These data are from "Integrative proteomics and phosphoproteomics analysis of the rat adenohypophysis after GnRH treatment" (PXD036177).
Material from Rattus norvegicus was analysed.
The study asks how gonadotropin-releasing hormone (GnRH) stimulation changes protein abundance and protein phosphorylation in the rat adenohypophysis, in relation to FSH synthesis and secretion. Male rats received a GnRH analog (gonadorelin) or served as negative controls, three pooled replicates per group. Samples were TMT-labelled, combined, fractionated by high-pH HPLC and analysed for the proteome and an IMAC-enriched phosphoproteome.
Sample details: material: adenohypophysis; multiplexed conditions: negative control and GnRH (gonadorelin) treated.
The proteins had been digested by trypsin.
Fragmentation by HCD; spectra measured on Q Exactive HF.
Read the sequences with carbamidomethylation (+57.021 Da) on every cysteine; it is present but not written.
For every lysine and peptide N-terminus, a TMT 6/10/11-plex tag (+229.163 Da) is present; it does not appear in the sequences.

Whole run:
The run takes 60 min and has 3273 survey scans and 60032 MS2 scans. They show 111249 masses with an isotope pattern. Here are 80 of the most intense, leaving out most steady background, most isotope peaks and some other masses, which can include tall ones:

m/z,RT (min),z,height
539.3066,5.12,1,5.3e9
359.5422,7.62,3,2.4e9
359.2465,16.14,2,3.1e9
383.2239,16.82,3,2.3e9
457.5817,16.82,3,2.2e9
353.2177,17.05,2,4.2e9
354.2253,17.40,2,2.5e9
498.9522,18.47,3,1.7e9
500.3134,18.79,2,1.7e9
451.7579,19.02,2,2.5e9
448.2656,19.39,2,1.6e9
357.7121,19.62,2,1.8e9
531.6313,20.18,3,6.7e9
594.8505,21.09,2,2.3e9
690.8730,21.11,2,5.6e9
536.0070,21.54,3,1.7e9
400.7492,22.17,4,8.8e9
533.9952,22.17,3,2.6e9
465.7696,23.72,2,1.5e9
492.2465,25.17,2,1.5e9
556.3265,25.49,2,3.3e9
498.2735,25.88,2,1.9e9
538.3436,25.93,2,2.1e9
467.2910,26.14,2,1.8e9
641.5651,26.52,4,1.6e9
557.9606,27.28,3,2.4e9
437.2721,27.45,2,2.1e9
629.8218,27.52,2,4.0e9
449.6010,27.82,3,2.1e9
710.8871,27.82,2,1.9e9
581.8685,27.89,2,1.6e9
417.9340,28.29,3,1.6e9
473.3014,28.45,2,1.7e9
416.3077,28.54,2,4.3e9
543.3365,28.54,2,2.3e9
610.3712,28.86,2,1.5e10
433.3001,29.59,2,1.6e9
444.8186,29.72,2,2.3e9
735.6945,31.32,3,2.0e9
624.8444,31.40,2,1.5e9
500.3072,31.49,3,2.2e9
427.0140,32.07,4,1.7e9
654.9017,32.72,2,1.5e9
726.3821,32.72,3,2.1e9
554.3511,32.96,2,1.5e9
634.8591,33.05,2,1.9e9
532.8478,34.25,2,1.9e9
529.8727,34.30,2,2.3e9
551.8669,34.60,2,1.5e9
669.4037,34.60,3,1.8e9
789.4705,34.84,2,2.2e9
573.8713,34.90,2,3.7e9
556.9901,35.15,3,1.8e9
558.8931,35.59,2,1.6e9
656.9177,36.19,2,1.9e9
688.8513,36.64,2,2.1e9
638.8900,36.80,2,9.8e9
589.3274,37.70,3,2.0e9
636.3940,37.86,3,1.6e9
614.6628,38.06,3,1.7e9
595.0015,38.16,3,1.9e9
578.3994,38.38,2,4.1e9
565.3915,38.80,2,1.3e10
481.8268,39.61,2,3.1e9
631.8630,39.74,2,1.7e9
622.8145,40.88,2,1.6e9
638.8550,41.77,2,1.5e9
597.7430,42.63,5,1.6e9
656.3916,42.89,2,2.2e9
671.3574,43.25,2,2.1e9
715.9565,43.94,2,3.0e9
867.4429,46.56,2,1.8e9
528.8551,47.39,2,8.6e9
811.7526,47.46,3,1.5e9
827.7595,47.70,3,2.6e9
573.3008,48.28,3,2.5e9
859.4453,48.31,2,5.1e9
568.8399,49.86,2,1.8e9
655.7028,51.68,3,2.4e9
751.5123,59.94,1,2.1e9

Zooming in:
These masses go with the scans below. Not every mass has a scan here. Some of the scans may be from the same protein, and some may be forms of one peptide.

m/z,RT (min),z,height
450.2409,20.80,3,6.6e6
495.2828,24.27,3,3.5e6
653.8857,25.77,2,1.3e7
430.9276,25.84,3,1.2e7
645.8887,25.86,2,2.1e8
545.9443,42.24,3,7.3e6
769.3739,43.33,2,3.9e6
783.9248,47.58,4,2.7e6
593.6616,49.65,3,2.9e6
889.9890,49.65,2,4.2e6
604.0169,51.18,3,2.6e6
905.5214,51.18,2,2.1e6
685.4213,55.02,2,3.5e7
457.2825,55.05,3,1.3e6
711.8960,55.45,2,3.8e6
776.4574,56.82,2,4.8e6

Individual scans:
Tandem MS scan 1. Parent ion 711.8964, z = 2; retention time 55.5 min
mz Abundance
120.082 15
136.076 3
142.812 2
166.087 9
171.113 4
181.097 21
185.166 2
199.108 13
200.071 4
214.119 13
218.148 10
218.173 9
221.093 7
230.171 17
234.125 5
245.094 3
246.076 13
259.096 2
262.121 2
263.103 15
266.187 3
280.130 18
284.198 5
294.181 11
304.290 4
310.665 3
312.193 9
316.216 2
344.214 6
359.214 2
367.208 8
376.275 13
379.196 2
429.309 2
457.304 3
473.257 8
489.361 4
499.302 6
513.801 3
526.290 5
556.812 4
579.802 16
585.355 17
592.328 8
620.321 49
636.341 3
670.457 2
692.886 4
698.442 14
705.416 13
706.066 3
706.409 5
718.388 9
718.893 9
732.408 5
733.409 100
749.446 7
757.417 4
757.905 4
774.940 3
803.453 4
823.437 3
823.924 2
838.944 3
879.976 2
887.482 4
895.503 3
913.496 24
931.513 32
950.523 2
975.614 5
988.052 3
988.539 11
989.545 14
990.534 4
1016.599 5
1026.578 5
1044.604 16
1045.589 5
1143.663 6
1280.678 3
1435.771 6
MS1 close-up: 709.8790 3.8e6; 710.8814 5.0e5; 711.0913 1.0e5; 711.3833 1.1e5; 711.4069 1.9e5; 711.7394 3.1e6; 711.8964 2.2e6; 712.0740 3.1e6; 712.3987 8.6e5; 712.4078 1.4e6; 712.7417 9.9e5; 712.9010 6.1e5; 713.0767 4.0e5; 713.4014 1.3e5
Candidates:
1. ENFIPTIVNF	almost certain, 99%
Protein: Cytoplasmic dynein 1 heavy chain 1 (Dync1h1, P38650)
Peak identities: 120.082: imm. F; 166.087: y1+; 171.113: int. PT-CO; 181.097: int. PT-H2O; 199.108: int. PT; 214.119: int. VN; 230.171: tag ion; 262.121: y2-H2O+; 263.103: y2-NH3+; 280.130: y2+; 294.181: int. IPT-H2O; 312.193: int. IPT; 359.214: b1+; 379.196: y3+; 473.257: b2+; 592.328: a3+; 620.321: b3+; 705.416: a4+; 733.409: b4+; 913.496: b6-H2O+; 931.513: b6+; 950.523: y8+; 1016.599: a7+; 1026.578: b7-H2O+; 1044.604: b7+; 1143.663: b8+

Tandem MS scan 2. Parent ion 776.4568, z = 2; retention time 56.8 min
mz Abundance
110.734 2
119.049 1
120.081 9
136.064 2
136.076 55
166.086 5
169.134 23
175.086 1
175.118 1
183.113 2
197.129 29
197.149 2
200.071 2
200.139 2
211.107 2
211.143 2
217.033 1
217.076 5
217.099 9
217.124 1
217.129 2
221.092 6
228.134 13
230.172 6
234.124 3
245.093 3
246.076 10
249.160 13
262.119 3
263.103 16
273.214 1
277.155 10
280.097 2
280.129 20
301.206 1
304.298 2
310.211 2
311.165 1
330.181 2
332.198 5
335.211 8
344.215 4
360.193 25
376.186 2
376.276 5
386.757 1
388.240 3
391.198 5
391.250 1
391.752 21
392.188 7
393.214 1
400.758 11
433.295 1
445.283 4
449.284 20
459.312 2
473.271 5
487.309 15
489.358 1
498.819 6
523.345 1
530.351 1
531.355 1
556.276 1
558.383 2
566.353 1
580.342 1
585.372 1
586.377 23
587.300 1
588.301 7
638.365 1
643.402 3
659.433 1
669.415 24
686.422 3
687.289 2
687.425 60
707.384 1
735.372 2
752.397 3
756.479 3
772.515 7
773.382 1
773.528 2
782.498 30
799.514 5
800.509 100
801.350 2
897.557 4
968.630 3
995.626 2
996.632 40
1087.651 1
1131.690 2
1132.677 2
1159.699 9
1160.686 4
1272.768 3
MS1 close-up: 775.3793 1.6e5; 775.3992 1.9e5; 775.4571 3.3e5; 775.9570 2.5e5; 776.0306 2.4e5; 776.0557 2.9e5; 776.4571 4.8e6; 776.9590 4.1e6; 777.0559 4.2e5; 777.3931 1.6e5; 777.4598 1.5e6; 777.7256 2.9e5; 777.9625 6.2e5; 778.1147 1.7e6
Candidates:
1. ASVVTLPVYLNF	almost certain, 99%
Protein: Cytoplasmic dynein 1 heavy chain 1 (Dync1h1, P38650)
Peak identities: 120.081: imm. F; 136.076: imm. Y; 166.086: y1+; 169.134: int. PV-CO; 197.129: int. PV; 200.139: int. LN-CO; 211.143: int. LP; 228.134: int. LN; 230.172: tag ion; 249.160: int. YL-CO; 262.119: y2-H2O+; 263.103: y2-NH3+; 273.214: a1+; 277.155: int. YL; 280.129: y2+; 301.206: b1+; 310.211: int. LPV; 360.193: int. PVY; 376.186: y3-NH3+; 388.240: b2+; 391.198: int. YLN; 393.214: y3+; 459.312: a3+; 487.309: b3+; 556.276: y4+; 558.383: a4+; 586.377: b4+; 659.433: a5+; 669.415: b5-H2O+; 687.425: b5+; 735.372: y6-NH3+; 752.397: y6+; 772.515: a6+; 782.498: b6-H2O+; 800.509: b6+; 897.557: b7+; 968.630: a8+; 996.632: b8+; 1159.699: b9+; 1272.768: b10+

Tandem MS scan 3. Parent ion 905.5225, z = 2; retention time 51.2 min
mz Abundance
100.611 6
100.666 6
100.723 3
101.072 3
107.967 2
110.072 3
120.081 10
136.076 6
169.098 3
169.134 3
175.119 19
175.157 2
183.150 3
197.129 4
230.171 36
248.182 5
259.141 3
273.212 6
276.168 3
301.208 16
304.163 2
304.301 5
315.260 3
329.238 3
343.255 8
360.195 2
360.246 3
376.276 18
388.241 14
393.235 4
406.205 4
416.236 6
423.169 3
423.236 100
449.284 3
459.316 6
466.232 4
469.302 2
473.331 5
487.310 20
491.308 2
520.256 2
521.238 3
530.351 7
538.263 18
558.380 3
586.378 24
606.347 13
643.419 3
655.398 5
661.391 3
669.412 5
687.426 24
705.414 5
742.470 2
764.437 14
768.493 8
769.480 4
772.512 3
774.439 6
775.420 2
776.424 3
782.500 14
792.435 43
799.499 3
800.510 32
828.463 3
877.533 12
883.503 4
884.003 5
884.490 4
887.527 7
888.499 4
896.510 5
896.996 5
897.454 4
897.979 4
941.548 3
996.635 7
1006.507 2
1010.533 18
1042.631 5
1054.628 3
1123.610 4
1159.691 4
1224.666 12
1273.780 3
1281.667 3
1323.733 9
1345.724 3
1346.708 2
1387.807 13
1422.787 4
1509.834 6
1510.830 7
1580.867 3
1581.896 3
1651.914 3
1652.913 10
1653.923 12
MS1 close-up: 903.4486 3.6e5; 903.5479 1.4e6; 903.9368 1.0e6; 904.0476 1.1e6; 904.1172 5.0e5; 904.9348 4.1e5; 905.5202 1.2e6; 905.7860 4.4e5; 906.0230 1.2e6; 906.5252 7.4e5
Compared with scan 2, this peptide measures about 258.13 Da heavier. The peaks in common include scan 2's b1+, b2+, b3+, b4+, b5+, b6+, b8+ and b9+. Shifted by that mass: scan 2's y2+ to 538.263 (y4+ here), y6+ to 1010.533 (y8+ here).
Candidates:
1. ASVVTLPVYLN[+0.9840]FTR	almost certain, 99%
Protein: Cytoplasmic dynein 1 heavy chain 1 (Dync1h1, P38650)
Peak identities: 120.081: imm. F; 136.076: imm. Y; 169.134: int. PV-CO; 175.119: y1+; 197.129: int. PV; 230.171: tag ion; 259.141: y2-NH3+; 273.212: a1+; 276.168: y2+; 301.208: b1+; 360.195: int. PVY; 360.246: a2+; 388.241: b2+; 406.205: y3-NH3+; 423.236: y3+; 459.316: a3+; 469.302: b3-H2O+; 487.310: b3+; 520.256: y4-H2O+; 521.238: y4-NH3+; 538.263: y4+; 558.380: a4+; 586.378: b4+; 669.412: b5-H2O+; 687.426: b5+; 772.512: a6+; 782.500: b6-H2O+; 800.510: b6+; 896.510: precursor-H2O++; 996.635: b8+; 1010.533: y8+; 1123.610: y9+; 1159.691: b9+; 1224.666: y10+; 1323.733: y11+; 1387.807: b11+; 1509.834: y13+; 1510.830: y13+ M+1

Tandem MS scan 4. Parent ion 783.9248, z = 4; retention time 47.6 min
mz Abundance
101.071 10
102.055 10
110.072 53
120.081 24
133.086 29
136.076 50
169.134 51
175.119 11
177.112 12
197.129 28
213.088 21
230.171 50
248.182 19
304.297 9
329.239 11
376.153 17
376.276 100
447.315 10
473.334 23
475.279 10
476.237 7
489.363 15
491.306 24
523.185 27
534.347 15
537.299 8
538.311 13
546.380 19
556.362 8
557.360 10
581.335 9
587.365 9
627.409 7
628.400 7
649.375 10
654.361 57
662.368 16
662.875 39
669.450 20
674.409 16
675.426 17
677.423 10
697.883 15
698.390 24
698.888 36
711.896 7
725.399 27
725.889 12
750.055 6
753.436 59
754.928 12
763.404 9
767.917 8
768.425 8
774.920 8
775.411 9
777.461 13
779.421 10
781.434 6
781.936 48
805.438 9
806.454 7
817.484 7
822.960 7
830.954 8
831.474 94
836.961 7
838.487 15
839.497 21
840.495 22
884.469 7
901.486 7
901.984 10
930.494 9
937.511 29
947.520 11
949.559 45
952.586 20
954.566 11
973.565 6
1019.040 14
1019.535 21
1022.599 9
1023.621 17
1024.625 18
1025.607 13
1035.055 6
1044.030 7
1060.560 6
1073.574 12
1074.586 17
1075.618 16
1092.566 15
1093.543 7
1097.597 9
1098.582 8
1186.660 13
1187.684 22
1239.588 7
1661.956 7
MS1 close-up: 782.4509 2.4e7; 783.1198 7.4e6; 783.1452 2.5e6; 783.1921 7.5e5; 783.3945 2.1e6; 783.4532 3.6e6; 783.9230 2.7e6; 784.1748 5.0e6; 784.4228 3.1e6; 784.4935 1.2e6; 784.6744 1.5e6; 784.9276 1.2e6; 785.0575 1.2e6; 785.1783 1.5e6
Candidates:
1. MDLEKPNYIVPDYM[+15.9949]PVVYDK	almost certain, 99%
Protein: Cytoplasmic dynein 1 heavy chain 1 (Dync1h1, P38650)
Peak identities: 102.055: imm. E; 136.076: imm. Y; 230.171: tag ion; 376.153: int. PDY; 376.276: y1+; 475.279: y6++; 476.237: b2+; 491.306: y2+; 523.185: int. PDYM[+15.9949]; 538.311: b5++; 654.361: y3+; 725.399: b8++; 753.436: y4+; 767.917: precursor-CH4SO++++; 779.421: precursor-H2O++++; 781.936: b9++; 822.960: b10-NH3++; 831.474: b10++; 937.511: b12++; 949.559: y6+; 1019.040: b13++; 1019.535: b13++ M+1; 1075.618: b5+; 1092.566: b14++; 1661.956: b10+

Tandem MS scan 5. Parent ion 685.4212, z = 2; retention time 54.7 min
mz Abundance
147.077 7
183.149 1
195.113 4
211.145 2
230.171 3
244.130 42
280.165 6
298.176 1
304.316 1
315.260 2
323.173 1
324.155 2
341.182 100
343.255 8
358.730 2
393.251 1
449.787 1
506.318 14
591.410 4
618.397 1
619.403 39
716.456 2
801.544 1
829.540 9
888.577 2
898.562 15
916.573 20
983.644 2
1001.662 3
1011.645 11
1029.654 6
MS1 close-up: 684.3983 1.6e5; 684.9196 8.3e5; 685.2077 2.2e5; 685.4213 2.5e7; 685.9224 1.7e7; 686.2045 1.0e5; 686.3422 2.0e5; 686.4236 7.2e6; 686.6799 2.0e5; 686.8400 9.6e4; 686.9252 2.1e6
Candidates:
1. IYLPLSLPPQ	almost certain, 99%
Protein: ATP synthase complex subunit 8 (Mt-atp8, Q5UAJ5)
Peak identities: 147.077: y1+; 183.149: int. LP-CO; 195.113: int. PP; 211.145: int. LP; 230.171: tag ion; 244.130: y2+; 280.165: int. PLS-H2O; 298.176: int. PLS; 315.260: a1+; 323.173: y3-H2O+; 324.155: y3-NH3+; 341.182: y3+; 343.255: b1+; 506.318: b2+; 591.410: a3+; 619.403: b3+; 716.456: b4+; 801.544: a5+; 829.540: b5+; 888.577: a6+; 898.562: b6-H2O+; 916.573: b6+; 1001.662: a7+; 1011.645: b7-H2O+; 1029.654: b7+

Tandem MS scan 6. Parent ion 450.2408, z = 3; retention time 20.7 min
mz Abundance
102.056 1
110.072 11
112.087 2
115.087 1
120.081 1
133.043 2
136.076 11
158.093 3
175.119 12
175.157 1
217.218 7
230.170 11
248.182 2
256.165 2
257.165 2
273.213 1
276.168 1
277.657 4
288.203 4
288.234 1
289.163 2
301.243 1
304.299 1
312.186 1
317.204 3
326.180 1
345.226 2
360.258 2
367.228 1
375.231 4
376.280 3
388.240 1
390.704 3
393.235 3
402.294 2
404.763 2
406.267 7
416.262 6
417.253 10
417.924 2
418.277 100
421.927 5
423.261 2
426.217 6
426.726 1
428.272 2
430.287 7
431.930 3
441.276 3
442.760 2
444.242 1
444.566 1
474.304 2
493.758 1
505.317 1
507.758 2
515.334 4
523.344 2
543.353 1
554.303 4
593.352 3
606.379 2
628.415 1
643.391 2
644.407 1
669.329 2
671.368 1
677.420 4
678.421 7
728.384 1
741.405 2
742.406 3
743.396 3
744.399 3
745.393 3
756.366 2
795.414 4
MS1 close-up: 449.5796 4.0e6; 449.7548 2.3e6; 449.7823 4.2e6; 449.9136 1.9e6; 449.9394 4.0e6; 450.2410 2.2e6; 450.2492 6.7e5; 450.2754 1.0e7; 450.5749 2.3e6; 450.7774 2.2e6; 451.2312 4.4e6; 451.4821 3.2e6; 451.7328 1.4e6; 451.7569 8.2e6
Candidates:
1. SLYSDHELR	almost certain, 99%
Protein: Large ribosomal subunit protein mL46 (Mrpl46, Q5RK00)
Peak identities: 102.056: imm. E; 110.072: imm. H; 112.087: imm. R-NH3; 136.076: imm. Y; 158.093: y1-NH3+; 175.119: y1+; 230.170: tag ion; 277.657: y4++; 288.203: y2+; 317.204: b1+; 402.294: a2+; 430.287: b2+; 444.242: precursor-H2O+++; 444.566: precursor-NH3+++; 507.758: y8-H2O++; 554.303: y4+; 593.352: b3+; 669.329: y5+; 756.366: y6+; 795.414: b5+

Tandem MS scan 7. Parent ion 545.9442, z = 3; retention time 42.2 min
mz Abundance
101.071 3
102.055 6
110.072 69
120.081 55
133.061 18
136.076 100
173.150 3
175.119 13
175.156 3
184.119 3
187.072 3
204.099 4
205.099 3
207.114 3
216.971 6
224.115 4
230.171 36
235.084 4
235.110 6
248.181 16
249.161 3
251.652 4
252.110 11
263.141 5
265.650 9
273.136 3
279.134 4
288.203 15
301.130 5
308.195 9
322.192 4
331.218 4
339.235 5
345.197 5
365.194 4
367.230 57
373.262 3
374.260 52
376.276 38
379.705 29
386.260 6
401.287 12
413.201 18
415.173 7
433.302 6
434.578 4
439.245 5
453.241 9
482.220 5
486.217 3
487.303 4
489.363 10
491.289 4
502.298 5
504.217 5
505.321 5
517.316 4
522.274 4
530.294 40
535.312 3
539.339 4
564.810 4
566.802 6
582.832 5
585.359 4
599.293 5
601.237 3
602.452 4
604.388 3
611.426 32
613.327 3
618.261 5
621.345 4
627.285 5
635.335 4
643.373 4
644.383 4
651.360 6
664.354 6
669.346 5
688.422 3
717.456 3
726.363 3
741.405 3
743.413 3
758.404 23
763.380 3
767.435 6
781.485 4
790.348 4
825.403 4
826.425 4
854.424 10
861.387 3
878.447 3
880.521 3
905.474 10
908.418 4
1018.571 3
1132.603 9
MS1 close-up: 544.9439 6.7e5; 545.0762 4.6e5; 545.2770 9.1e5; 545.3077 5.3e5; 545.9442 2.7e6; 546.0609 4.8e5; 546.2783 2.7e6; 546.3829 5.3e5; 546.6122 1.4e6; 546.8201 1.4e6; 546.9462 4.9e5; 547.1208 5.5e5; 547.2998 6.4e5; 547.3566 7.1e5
Candidates:
1. HYLDFINHYAN	almost certain, 99%
Protein: Cytoplasmic dynein 1 heavy chain 1 (Dync1h1, P38650)
Peak identities: 110.072: imm. H; 120.081: imm. F; 133.061: y1+; 136.076: imm. Y; 184.119: b1++; 187.072: y2-NH3+; 204.099: y2+; 207.114: int. YA-CO; 224.115: int. NH-CO; 230.171: tag ion; 235.110: int. YA; 252.110: int. NH; 265.650: b2++; 273.136: int. HY-CO; 301.130: int. HY; 322.192: b3++; 339.235: a1+; 365.194: int. INH; 367.230: b1+; 379.705: b4++; 415.173: int. NHY; 453.241: b5++; 502.298: a2+; 504.217: y4+; 530.294: b2+; 566.802: b7++; 601.237: y5-NH3+; 618.261: y5+; 635.335: b8++; 643.373: b3+; 758.404: b4+; 861.387: y7-NH3+; 905.474: b5+; 1132.603: b7+

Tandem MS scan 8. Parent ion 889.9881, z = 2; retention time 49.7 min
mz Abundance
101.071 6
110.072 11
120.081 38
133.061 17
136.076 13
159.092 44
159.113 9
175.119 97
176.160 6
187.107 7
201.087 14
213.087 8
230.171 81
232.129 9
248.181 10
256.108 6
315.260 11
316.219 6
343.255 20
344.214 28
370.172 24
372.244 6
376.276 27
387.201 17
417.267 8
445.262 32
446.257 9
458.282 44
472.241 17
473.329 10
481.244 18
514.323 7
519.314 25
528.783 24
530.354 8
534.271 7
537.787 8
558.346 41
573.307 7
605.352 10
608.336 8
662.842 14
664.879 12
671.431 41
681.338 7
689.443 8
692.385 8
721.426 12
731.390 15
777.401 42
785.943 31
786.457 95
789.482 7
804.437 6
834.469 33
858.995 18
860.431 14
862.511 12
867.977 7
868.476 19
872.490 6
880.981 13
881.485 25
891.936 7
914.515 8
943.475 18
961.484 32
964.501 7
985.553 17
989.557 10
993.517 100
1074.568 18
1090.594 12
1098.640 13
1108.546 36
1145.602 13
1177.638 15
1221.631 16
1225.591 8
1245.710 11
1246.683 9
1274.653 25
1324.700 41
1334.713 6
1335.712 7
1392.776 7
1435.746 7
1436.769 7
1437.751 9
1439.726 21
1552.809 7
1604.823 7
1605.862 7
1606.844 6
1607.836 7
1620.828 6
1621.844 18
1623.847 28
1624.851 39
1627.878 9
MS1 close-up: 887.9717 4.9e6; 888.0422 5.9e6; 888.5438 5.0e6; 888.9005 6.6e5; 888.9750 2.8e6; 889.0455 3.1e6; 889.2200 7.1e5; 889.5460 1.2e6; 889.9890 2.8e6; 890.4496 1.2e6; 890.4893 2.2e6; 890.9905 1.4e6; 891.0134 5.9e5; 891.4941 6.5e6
Candidates:
1. NTLLN[+0.9840]GAAIFFPDR	almost certain, 99%
Protein: Zinc finger ZZ-type and EF-hand domain containing 1 (Zzef1, D3ZG78)
Peak identities: 120.081: imm. F; 175.119: y1+; 213.087: int. PD; 230.171: tag ion; 316.219: a1+; 344.214: b1+; 370.172: y3-NH3+; 387.201: y3+; 417.267: a2+; 445.262: b2+; 530.354: a3+; 534.271: y4+; 558.346: b3+; 671.431: b4+; 681.338: y5+; 777.401: y6-NH3+; 786.457: b5+; 880.981: precursor-H2O++; 881.485: precursor-H2O++ M+1; 914.515: b7+; 985.553: b8+; 993.517: y9+; 1098.640: b9+; 1108.546: y10+; 1221.631: y11+; 1245.710: b10+; 1334.713: y12+; 1335.712: y12+ M+1; 1392.776: b11+

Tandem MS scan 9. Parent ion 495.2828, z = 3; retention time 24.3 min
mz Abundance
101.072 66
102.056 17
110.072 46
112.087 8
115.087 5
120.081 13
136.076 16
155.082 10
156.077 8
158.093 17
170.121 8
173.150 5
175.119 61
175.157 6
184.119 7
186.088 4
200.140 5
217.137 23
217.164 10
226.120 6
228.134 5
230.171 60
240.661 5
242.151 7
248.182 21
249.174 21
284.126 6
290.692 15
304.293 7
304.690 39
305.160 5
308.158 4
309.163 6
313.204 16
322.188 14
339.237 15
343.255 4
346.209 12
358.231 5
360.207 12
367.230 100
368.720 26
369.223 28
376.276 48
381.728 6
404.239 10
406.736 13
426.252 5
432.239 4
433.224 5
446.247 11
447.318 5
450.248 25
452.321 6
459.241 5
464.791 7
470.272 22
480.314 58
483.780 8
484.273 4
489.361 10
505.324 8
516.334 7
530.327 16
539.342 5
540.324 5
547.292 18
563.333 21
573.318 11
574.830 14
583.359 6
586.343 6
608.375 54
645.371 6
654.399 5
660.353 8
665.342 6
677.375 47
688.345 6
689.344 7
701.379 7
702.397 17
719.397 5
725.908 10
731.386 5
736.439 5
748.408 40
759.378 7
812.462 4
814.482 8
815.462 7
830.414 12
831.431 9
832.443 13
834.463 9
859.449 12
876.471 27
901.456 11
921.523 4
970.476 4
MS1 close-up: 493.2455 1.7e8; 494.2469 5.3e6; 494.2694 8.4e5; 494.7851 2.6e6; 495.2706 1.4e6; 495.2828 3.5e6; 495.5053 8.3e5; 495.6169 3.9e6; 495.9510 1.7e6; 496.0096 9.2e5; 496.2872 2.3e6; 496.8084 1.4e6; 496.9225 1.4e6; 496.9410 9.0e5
Candidates:
1. HLQQANIQFR	almost certain, 99%
Protein: Cytoplasmic dynein 1 heavy chain 1 (Dync1h1, P38650)
Peak identities: 101.072: imm. Q; 110.072: imm. H; 112.087: imm. R-NH3; 120.081: imm. F; 158.093: y1-NH3+; 175.119: y1+; 184.119: b1++; 186.088: int. AN; 200.140: int. NI-CO; 228.134: int. NI; 230.171: tag ion; 240.661: b2++; 242.151: int. LQ; 304.690: b3++; 305.160: y2-NH3+; 322.188: y2+; 339.237: a1+; 360.207: b4-NH3++; 367.230: b1+; 368.720: b4++; 404.239: b5++; 432.239: y3-H2O+; 433.224: y3-NH3+; 450.248: y3+; 452.321: a2+; 480.314: b2+; 563.333: y4+; 573.318: b8-NH3++; 608.375: b3+; 660.353: y5-NH3+; 677.375: y5+; 731.386: y6-NH3+; 736.439: b4+; 748.408: y6+; 859.449: y7-NH3+; 876.471: y7+

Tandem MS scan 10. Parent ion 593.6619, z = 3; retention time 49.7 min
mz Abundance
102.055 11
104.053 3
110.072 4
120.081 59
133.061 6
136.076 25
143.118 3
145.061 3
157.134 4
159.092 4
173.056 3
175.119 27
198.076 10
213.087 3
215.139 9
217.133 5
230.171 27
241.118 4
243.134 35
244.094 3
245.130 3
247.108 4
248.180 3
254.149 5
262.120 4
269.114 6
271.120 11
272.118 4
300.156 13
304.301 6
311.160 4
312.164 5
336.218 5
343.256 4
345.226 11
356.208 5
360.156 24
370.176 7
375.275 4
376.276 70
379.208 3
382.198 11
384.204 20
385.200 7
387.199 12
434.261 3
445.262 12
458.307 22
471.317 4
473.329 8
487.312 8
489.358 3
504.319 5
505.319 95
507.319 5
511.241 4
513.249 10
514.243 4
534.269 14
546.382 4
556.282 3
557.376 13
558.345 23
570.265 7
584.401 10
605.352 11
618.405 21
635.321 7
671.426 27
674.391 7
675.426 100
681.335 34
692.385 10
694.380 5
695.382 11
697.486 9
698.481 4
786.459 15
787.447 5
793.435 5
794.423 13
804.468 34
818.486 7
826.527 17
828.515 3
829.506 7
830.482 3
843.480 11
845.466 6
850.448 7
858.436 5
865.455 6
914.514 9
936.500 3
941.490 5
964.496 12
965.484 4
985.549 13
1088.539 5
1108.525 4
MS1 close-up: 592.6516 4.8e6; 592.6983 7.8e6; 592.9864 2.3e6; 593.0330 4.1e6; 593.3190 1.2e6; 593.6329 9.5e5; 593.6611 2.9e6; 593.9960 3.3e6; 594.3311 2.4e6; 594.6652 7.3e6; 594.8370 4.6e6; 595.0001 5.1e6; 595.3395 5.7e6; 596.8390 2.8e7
The same neutral mass as scan 8, at another charge and at about the same time. The peaks in common include that scan's b4+, b5+, b7+, b8+, y1+, y3+, y4+ and y5+.
Candidates:
1. NTLLN[+0.9840]GAAIFFPDR	almost certain, 99%
Protein: Zinc finger ZZ-type and EF-hand domain containing 1 (Zzef1, D3ZG78)
Peak identities: 120.081: imm. F; 175.119: y1+; 230.171: tag ion; 244.094: int. N[+0.9840]GA; 360.156: int. FPD; 370.176: y3-NH3+; 387.199: y3+; 445.262: b2+; 534.269: y4+; 558.345: b3+; 671.426: b4+; 681.335: y5+; 786.459: b5+; 794.423: y6+; 843.480: b6+; 865.455: y7+; 914.514: b7+; 936.500: y8+; 985.549: b8+

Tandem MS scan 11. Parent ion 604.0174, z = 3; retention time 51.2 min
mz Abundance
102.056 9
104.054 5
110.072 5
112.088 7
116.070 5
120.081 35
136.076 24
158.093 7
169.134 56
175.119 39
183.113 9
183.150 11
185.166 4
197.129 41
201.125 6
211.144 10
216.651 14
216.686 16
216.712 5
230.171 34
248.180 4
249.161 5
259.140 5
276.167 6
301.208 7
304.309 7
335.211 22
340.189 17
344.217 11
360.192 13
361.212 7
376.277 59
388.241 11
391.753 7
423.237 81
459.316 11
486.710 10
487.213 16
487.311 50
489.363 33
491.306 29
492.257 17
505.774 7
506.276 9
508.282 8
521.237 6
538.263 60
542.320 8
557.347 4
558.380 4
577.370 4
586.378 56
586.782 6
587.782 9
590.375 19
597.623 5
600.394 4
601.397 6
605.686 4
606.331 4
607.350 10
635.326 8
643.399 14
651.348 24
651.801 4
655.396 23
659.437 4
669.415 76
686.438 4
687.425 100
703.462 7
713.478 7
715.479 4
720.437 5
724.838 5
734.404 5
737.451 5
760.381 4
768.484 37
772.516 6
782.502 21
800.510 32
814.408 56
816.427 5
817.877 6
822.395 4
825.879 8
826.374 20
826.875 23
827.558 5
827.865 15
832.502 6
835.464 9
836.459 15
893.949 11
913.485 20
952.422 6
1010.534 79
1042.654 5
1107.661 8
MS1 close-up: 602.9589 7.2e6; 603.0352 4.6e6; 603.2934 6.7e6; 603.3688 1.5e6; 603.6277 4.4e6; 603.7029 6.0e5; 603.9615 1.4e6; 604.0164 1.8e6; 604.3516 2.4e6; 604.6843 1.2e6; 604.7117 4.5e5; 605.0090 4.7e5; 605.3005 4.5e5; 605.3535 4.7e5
The same neutral mass as scan 3, at another charge and at about the same time. The peaks in common include that scan's b4+, b5+, b6+, y1+, y2+, y3+, y4+ and y8+.
Candidates:
1. ASVVTLPVYLN[+0.9840]FTR	almost certain, 99%
Protein: Cytoplasmic dynein 1 heavy chain 1 (Dync1h1, P38650)
Peak identities: 112.088: imm. R-NH3; 120.081: imm. F; 136.076: imm. Y; 158.093: y1-NH3+; 169.134: int. PV-CO; 175.119: y1+; 183.113: int. VT-H2O; 183.150: int. LP-CO; 197.129: int. PV; 201.125: int. VT; 211.144: int. LP; 230.171: tag ion; 259.140: y2-NH3+; 276.167: y2+; 301.208: b1+; 360.192: int. PVY; 388.241: b2+; 423.237: y3+; 459.316: a3+; 487.311: b3+; 505.774: y8++; 506.276: y8++ M+1; 521.237: y4-NH3+; 538.263: y4+; 558.380: a4+; 586.378: b4+; 651.348: y5+; 669.415: b5-H2O+; 687.425: b5+; 772.516: a6+; 782.502: b6-H2O+; 800.510: b6+; 814.408: y6+; 913.485: y7+; 1010.534: y8+

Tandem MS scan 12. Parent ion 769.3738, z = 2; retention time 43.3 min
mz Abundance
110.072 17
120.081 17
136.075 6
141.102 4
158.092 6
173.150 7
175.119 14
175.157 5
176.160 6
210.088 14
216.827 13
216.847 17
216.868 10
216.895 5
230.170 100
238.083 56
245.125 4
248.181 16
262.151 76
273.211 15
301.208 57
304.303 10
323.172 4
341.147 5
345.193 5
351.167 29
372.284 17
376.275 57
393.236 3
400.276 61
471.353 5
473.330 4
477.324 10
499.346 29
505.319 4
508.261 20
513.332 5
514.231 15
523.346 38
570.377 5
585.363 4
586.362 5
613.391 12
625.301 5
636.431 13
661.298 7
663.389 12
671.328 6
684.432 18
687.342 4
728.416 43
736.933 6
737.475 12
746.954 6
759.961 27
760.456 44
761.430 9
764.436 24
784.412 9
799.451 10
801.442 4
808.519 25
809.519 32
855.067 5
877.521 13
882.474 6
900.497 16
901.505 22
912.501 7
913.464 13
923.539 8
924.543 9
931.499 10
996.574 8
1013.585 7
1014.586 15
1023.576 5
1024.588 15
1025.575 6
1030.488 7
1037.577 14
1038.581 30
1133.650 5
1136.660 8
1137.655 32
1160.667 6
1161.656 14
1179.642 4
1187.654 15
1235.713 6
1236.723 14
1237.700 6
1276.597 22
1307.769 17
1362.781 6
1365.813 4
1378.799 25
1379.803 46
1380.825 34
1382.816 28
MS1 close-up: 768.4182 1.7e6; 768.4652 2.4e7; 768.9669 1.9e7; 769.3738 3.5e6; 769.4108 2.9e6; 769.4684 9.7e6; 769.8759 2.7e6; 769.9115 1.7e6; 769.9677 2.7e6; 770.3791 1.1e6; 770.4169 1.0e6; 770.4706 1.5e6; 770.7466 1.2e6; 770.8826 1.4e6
Candidates:
1. YDYLEFTDSR	highly likely, 90%
Protein: Zinc finger ZZ-type and EF-hand domain containing 1 (Zzef1, D3ZG78)
Peak identities: 120.081: imm. F; 136.075: imm. Y; 158.092: y1-NH3+; 175.119: y1+; 230.170: tag ion; 245.125: y2-NH3+; 262.151: y2+; 393.236: b1+; 508.261: b2+; 625.301: y5+; 671.328: b3+; 784.412: b4+; 913.464: b5+; 1030.488: y8+; 1276.597: b8+
Likely also present: AVVNDATIFK [z=2] - 376.275: y1+; 400.276: b2+; 499.346: b3+; 523.346: y2+; 613.391: b4+; 636.431: y3+; 728.416: b5+; 737.475: y4+; 799.451: b6+; 808.519: y5+; 900.497: b7+; 923.539: y6+; 1013.585: b8+; 1136.660: y8+

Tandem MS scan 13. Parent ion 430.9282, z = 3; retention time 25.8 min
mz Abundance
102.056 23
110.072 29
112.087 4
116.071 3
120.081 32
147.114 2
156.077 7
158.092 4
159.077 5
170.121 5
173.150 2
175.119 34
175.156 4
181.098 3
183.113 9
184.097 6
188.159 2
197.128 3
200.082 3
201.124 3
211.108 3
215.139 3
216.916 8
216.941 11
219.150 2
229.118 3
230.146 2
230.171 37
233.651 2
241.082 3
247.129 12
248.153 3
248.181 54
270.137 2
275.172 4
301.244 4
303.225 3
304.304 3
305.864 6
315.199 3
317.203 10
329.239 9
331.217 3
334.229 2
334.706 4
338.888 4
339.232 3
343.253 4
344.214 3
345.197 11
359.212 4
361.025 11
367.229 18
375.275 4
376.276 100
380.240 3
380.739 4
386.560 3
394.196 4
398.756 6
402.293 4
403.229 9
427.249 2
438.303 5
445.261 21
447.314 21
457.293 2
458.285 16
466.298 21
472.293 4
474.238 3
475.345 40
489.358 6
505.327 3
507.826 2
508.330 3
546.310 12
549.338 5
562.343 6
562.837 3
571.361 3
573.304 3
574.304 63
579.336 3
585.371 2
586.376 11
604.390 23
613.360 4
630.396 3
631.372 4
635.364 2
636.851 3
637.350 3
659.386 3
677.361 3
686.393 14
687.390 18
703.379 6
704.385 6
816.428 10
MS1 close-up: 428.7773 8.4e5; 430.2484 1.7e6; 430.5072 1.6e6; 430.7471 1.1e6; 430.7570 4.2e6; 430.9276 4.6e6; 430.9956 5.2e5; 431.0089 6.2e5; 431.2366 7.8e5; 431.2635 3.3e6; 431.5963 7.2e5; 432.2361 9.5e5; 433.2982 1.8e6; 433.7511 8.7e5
Candidates:
1. SQELEVK	almost certain, 98%
Protein: Cytoplasmic dynein 1 heavy chain 1 (Dync1h1, P38650)
Peak identities: 102.056: imm. E; 230.171: tag ion; 317.203: b1+; 376.276: y1+; 427.249: b2-H2O+; 445.261: b2+; 475.345: y2+; 546.310: a3+; 574.304: b3+; 586.376: y3-H2O+; 604.390: y3+; 687.390: b4+; 816.428: b5+

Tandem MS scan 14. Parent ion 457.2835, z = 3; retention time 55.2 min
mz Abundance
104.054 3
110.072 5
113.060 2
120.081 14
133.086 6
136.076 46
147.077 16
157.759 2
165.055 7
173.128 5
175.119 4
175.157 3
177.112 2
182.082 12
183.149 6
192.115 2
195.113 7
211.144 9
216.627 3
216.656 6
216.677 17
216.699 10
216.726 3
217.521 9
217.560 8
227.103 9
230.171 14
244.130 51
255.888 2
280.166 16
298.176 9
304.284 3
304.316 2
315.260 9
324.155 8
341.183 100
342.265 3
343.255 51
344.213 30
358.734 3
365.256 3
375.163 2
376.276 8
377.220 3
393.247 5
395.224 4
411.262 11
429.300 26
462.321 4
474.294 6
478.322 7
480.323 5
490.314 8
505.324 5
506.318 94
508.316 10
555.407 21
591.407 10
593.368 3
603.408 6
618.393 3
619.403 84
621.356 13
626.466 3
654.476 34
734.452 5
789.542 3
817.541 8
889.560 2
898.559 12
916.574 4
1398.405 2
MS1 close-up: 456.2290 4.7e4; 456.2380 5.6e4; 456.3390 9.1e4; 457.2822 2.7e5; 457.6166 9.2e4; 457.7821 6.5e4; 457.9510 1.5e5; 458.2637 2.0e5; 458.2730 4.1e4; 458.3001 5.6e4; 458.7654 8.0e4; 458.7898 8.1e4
Same neutral mass as scan 5, in a different charge state. The peaks in common include that scan's b1+, b2+, b3+, b6+, y1+, y2+ and y3+.
Candidates:
1. IYLPLSLPPQ	almost certain, 99%
Protein: ATP synthase complex subunit 8 (Mt-atp8, Q5UAJ5)
Peak identities: 136.076: imm. Y; 147.077: y1+; 183.149: int. LP-CO; 195.113: int. PP; 211.144: int. LP; 227.103: y2-NH3+; 230.171: tag ion; 244.130: y2+; 280.166: int. PLS-H2O; 298.176: int. PLS; 315.260: a1+; 324.155: y3-NH3+; 341.183: y3+; 343.255: b1+; 411.262: int. LPLS; 478.322: a2+; 506.318: b2+; 508.316: int. PLSLP; 591.407: a3+; 619.403: b3+; 898.559: b6-H2O+; 916.574: b6+

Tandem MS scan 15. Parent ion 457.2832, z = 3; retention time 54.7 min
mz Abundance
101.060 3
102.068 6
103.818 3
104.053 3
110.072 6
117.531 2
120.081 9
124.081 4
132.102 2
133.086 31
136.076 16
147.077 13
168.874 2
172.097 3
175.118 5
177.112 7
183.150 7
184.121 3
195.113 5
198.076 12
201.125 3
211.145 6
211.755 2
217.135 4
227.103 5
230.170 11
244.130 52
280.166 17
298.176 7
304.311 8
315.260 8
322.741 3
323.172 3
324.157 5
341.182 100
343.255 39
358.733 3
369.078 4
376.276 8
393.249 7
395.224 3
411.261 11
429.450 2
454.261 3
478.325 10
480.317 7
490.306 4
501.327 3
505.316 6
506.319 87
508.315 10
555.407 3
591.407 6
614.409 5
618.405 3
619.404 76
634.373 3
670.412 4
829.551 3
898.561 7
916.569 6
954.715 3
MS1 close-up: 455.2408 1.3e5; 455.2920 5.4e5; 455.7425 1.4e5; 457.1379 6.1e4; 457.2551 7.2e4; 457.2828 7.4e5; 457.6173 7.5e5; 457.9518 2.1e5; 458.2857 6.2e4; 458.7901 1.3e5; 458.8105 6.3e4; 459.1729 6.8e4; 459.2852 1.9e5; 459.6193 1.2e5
The same neutral mass as scan 5, in a different charge state and at about the same time. Shared peaks include that scan's b1+, b2+, b3+, b6+, y1+, y2+ and y3+.
Candidates:
1. IYLPLSLPPQ	almost certain, 99%
Protein: ATP synthase complex subunit 8 (Mt-atp8, Q5UAJ5)
Peak identities: 136.076: imm. Y; 147.077: y1+; 183.150: int. LP-CO; 195.113: int. PP; 201.125: int. LS; 211.145: int. LP; 227.103: y2-NH3+; 230.170: tag ion; 244.130: y2+; 280.166: int. PLS-H2O; 298.176: int. PLS; 315.260: a1+; 323.172: y3-H2O+; 324.157: y3-NH3+; 341.182: y3+; 343.255: b1+; 411.261: int. LPLS; 478.325: a2+; 506.319: b2+; 508.315: int. PLSLP; 591.407: a3+; 619.404: b3+; 898.561: b6-H2O+; 916.569: b6+

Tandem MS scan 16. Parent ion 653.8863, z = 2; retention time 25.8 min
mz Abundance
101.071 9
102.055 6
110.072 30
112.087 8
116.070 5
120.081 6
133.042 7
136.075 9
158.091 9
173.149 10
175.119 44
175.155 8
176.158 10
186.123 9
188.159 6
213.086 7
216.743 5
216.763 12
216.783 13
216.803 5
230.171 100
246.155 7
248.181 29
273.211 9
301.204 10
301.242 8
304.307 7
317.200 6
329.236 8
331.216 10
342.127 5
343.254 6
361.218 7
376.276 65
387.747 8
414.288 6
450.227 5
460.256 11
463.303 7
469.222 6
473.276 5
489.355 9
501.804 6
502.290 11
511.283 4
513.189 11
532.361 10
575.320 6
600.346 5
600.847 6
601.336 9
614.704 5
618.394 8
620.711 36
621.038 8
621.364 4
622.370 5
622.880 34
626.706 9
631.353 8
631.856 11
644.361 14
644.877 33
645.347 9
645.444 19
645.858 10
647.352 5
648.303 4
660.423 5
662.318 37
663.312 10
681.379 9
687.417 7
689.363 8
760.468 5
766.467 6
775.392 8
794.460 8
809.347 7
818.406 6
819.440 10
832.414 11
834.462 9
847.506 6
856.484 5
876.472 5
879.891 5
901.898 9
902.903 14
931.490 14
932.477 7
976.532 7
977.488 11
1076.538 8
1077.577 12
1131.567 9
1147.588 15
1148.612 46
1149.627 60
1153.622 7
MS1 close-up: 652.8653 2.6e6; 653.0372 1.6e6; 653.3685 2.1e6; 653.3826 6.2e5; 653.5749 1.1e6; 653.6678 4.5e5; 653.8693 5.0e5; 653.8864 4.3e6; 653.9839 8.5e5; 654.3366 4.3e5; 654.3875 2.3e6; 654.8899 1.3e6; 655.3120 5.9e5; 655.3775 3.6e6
Candidates:
1. TESDLGVK	almost certain, 99%
Protein: Large ribosomal subunit protein mL46 (Mrpl46, Q5RK00)
Peak identities: 102.055: imm. E; 230.171: tag ion; 331.216: b1+; 376.276: y1+; 460.256: b2+; 532.361: y3+; 644.877: precursor-H2O++; 645.444: y4+; 662.318: b4+; 760.468: y5+; 775.392: b5+; 832.414: b6+; 847.506: y6+; 931.490: b7+; 976.532: y7+

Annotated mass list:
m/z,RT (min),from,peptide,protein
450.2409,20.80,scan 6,SLYSDHELR,Mrpl46
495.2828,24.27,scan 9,HLQQANIQFR,Dync1h1
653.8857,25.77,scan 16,TESDLGVK,Mrpl46
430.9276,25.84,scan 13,SQELEVK,Dync1h1
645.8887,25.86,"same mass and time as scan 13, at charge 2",SQELEVK,Dync1h1
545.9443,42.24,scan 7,HYLDFINHYAN,Dync1h1
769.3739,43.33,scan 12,YDYLEFTDSR,Zzef1
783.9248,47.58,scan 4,MDLEKPNYIVPDYM[+15.9949]PVVYDK,Dync1h1
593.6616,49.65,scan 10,NTLLN[+0.9840]GAAIFFPDR,Zzef1
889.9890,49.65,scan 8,NTLLN[+0.9840]GAAIFFPDR,Zzef1
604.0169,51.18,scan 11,ASVVTLPVYLN[+0.9840]FTR,Dync1h1
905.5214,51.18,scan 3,ASVVTLPVYLN[+0.9840]FTR,Dync1h1
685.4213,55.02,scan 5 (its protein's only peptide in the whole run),IYLPLSLPPQ,Mt-atp8 (rests on one peptide)
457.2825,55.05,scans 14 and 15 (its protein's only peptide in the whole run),IYLPLSLPPQ,Mt-atp8 (rests on one peptide)
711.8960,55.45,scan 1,ENFIPTIVNF,Dync1h1
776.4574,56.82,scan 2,ASVVTLPVYLNF,Dync1h1

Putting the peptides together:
- Scans 1, 2, 3, 4, 7, 9, 11 and 13: 7 peptides of Cytoplasmic dynein 1 heavy chain 1 (Dync1h1, P38650). These scans cover residues 3111-3130, 3173-3183, 3224-3230, 3343-3352, 3533-3542 and 4600-4613 of its 4644 residues.
- Scans 6 and 16: 2 peptides of Large ribosomal subunit protein mL46 (Mrpl46, Q5RK00). These scans cover residues 80-88 and 221-228 of its 277 residues.
- Scans 8, 10 and 12: 2 peptides of Zinc finger ZZ-type and EF-hand domain containing 1 (Zzef1, D3ZG78). These scans cover residues 857-870 and 1135-1144 of its 2965 residues.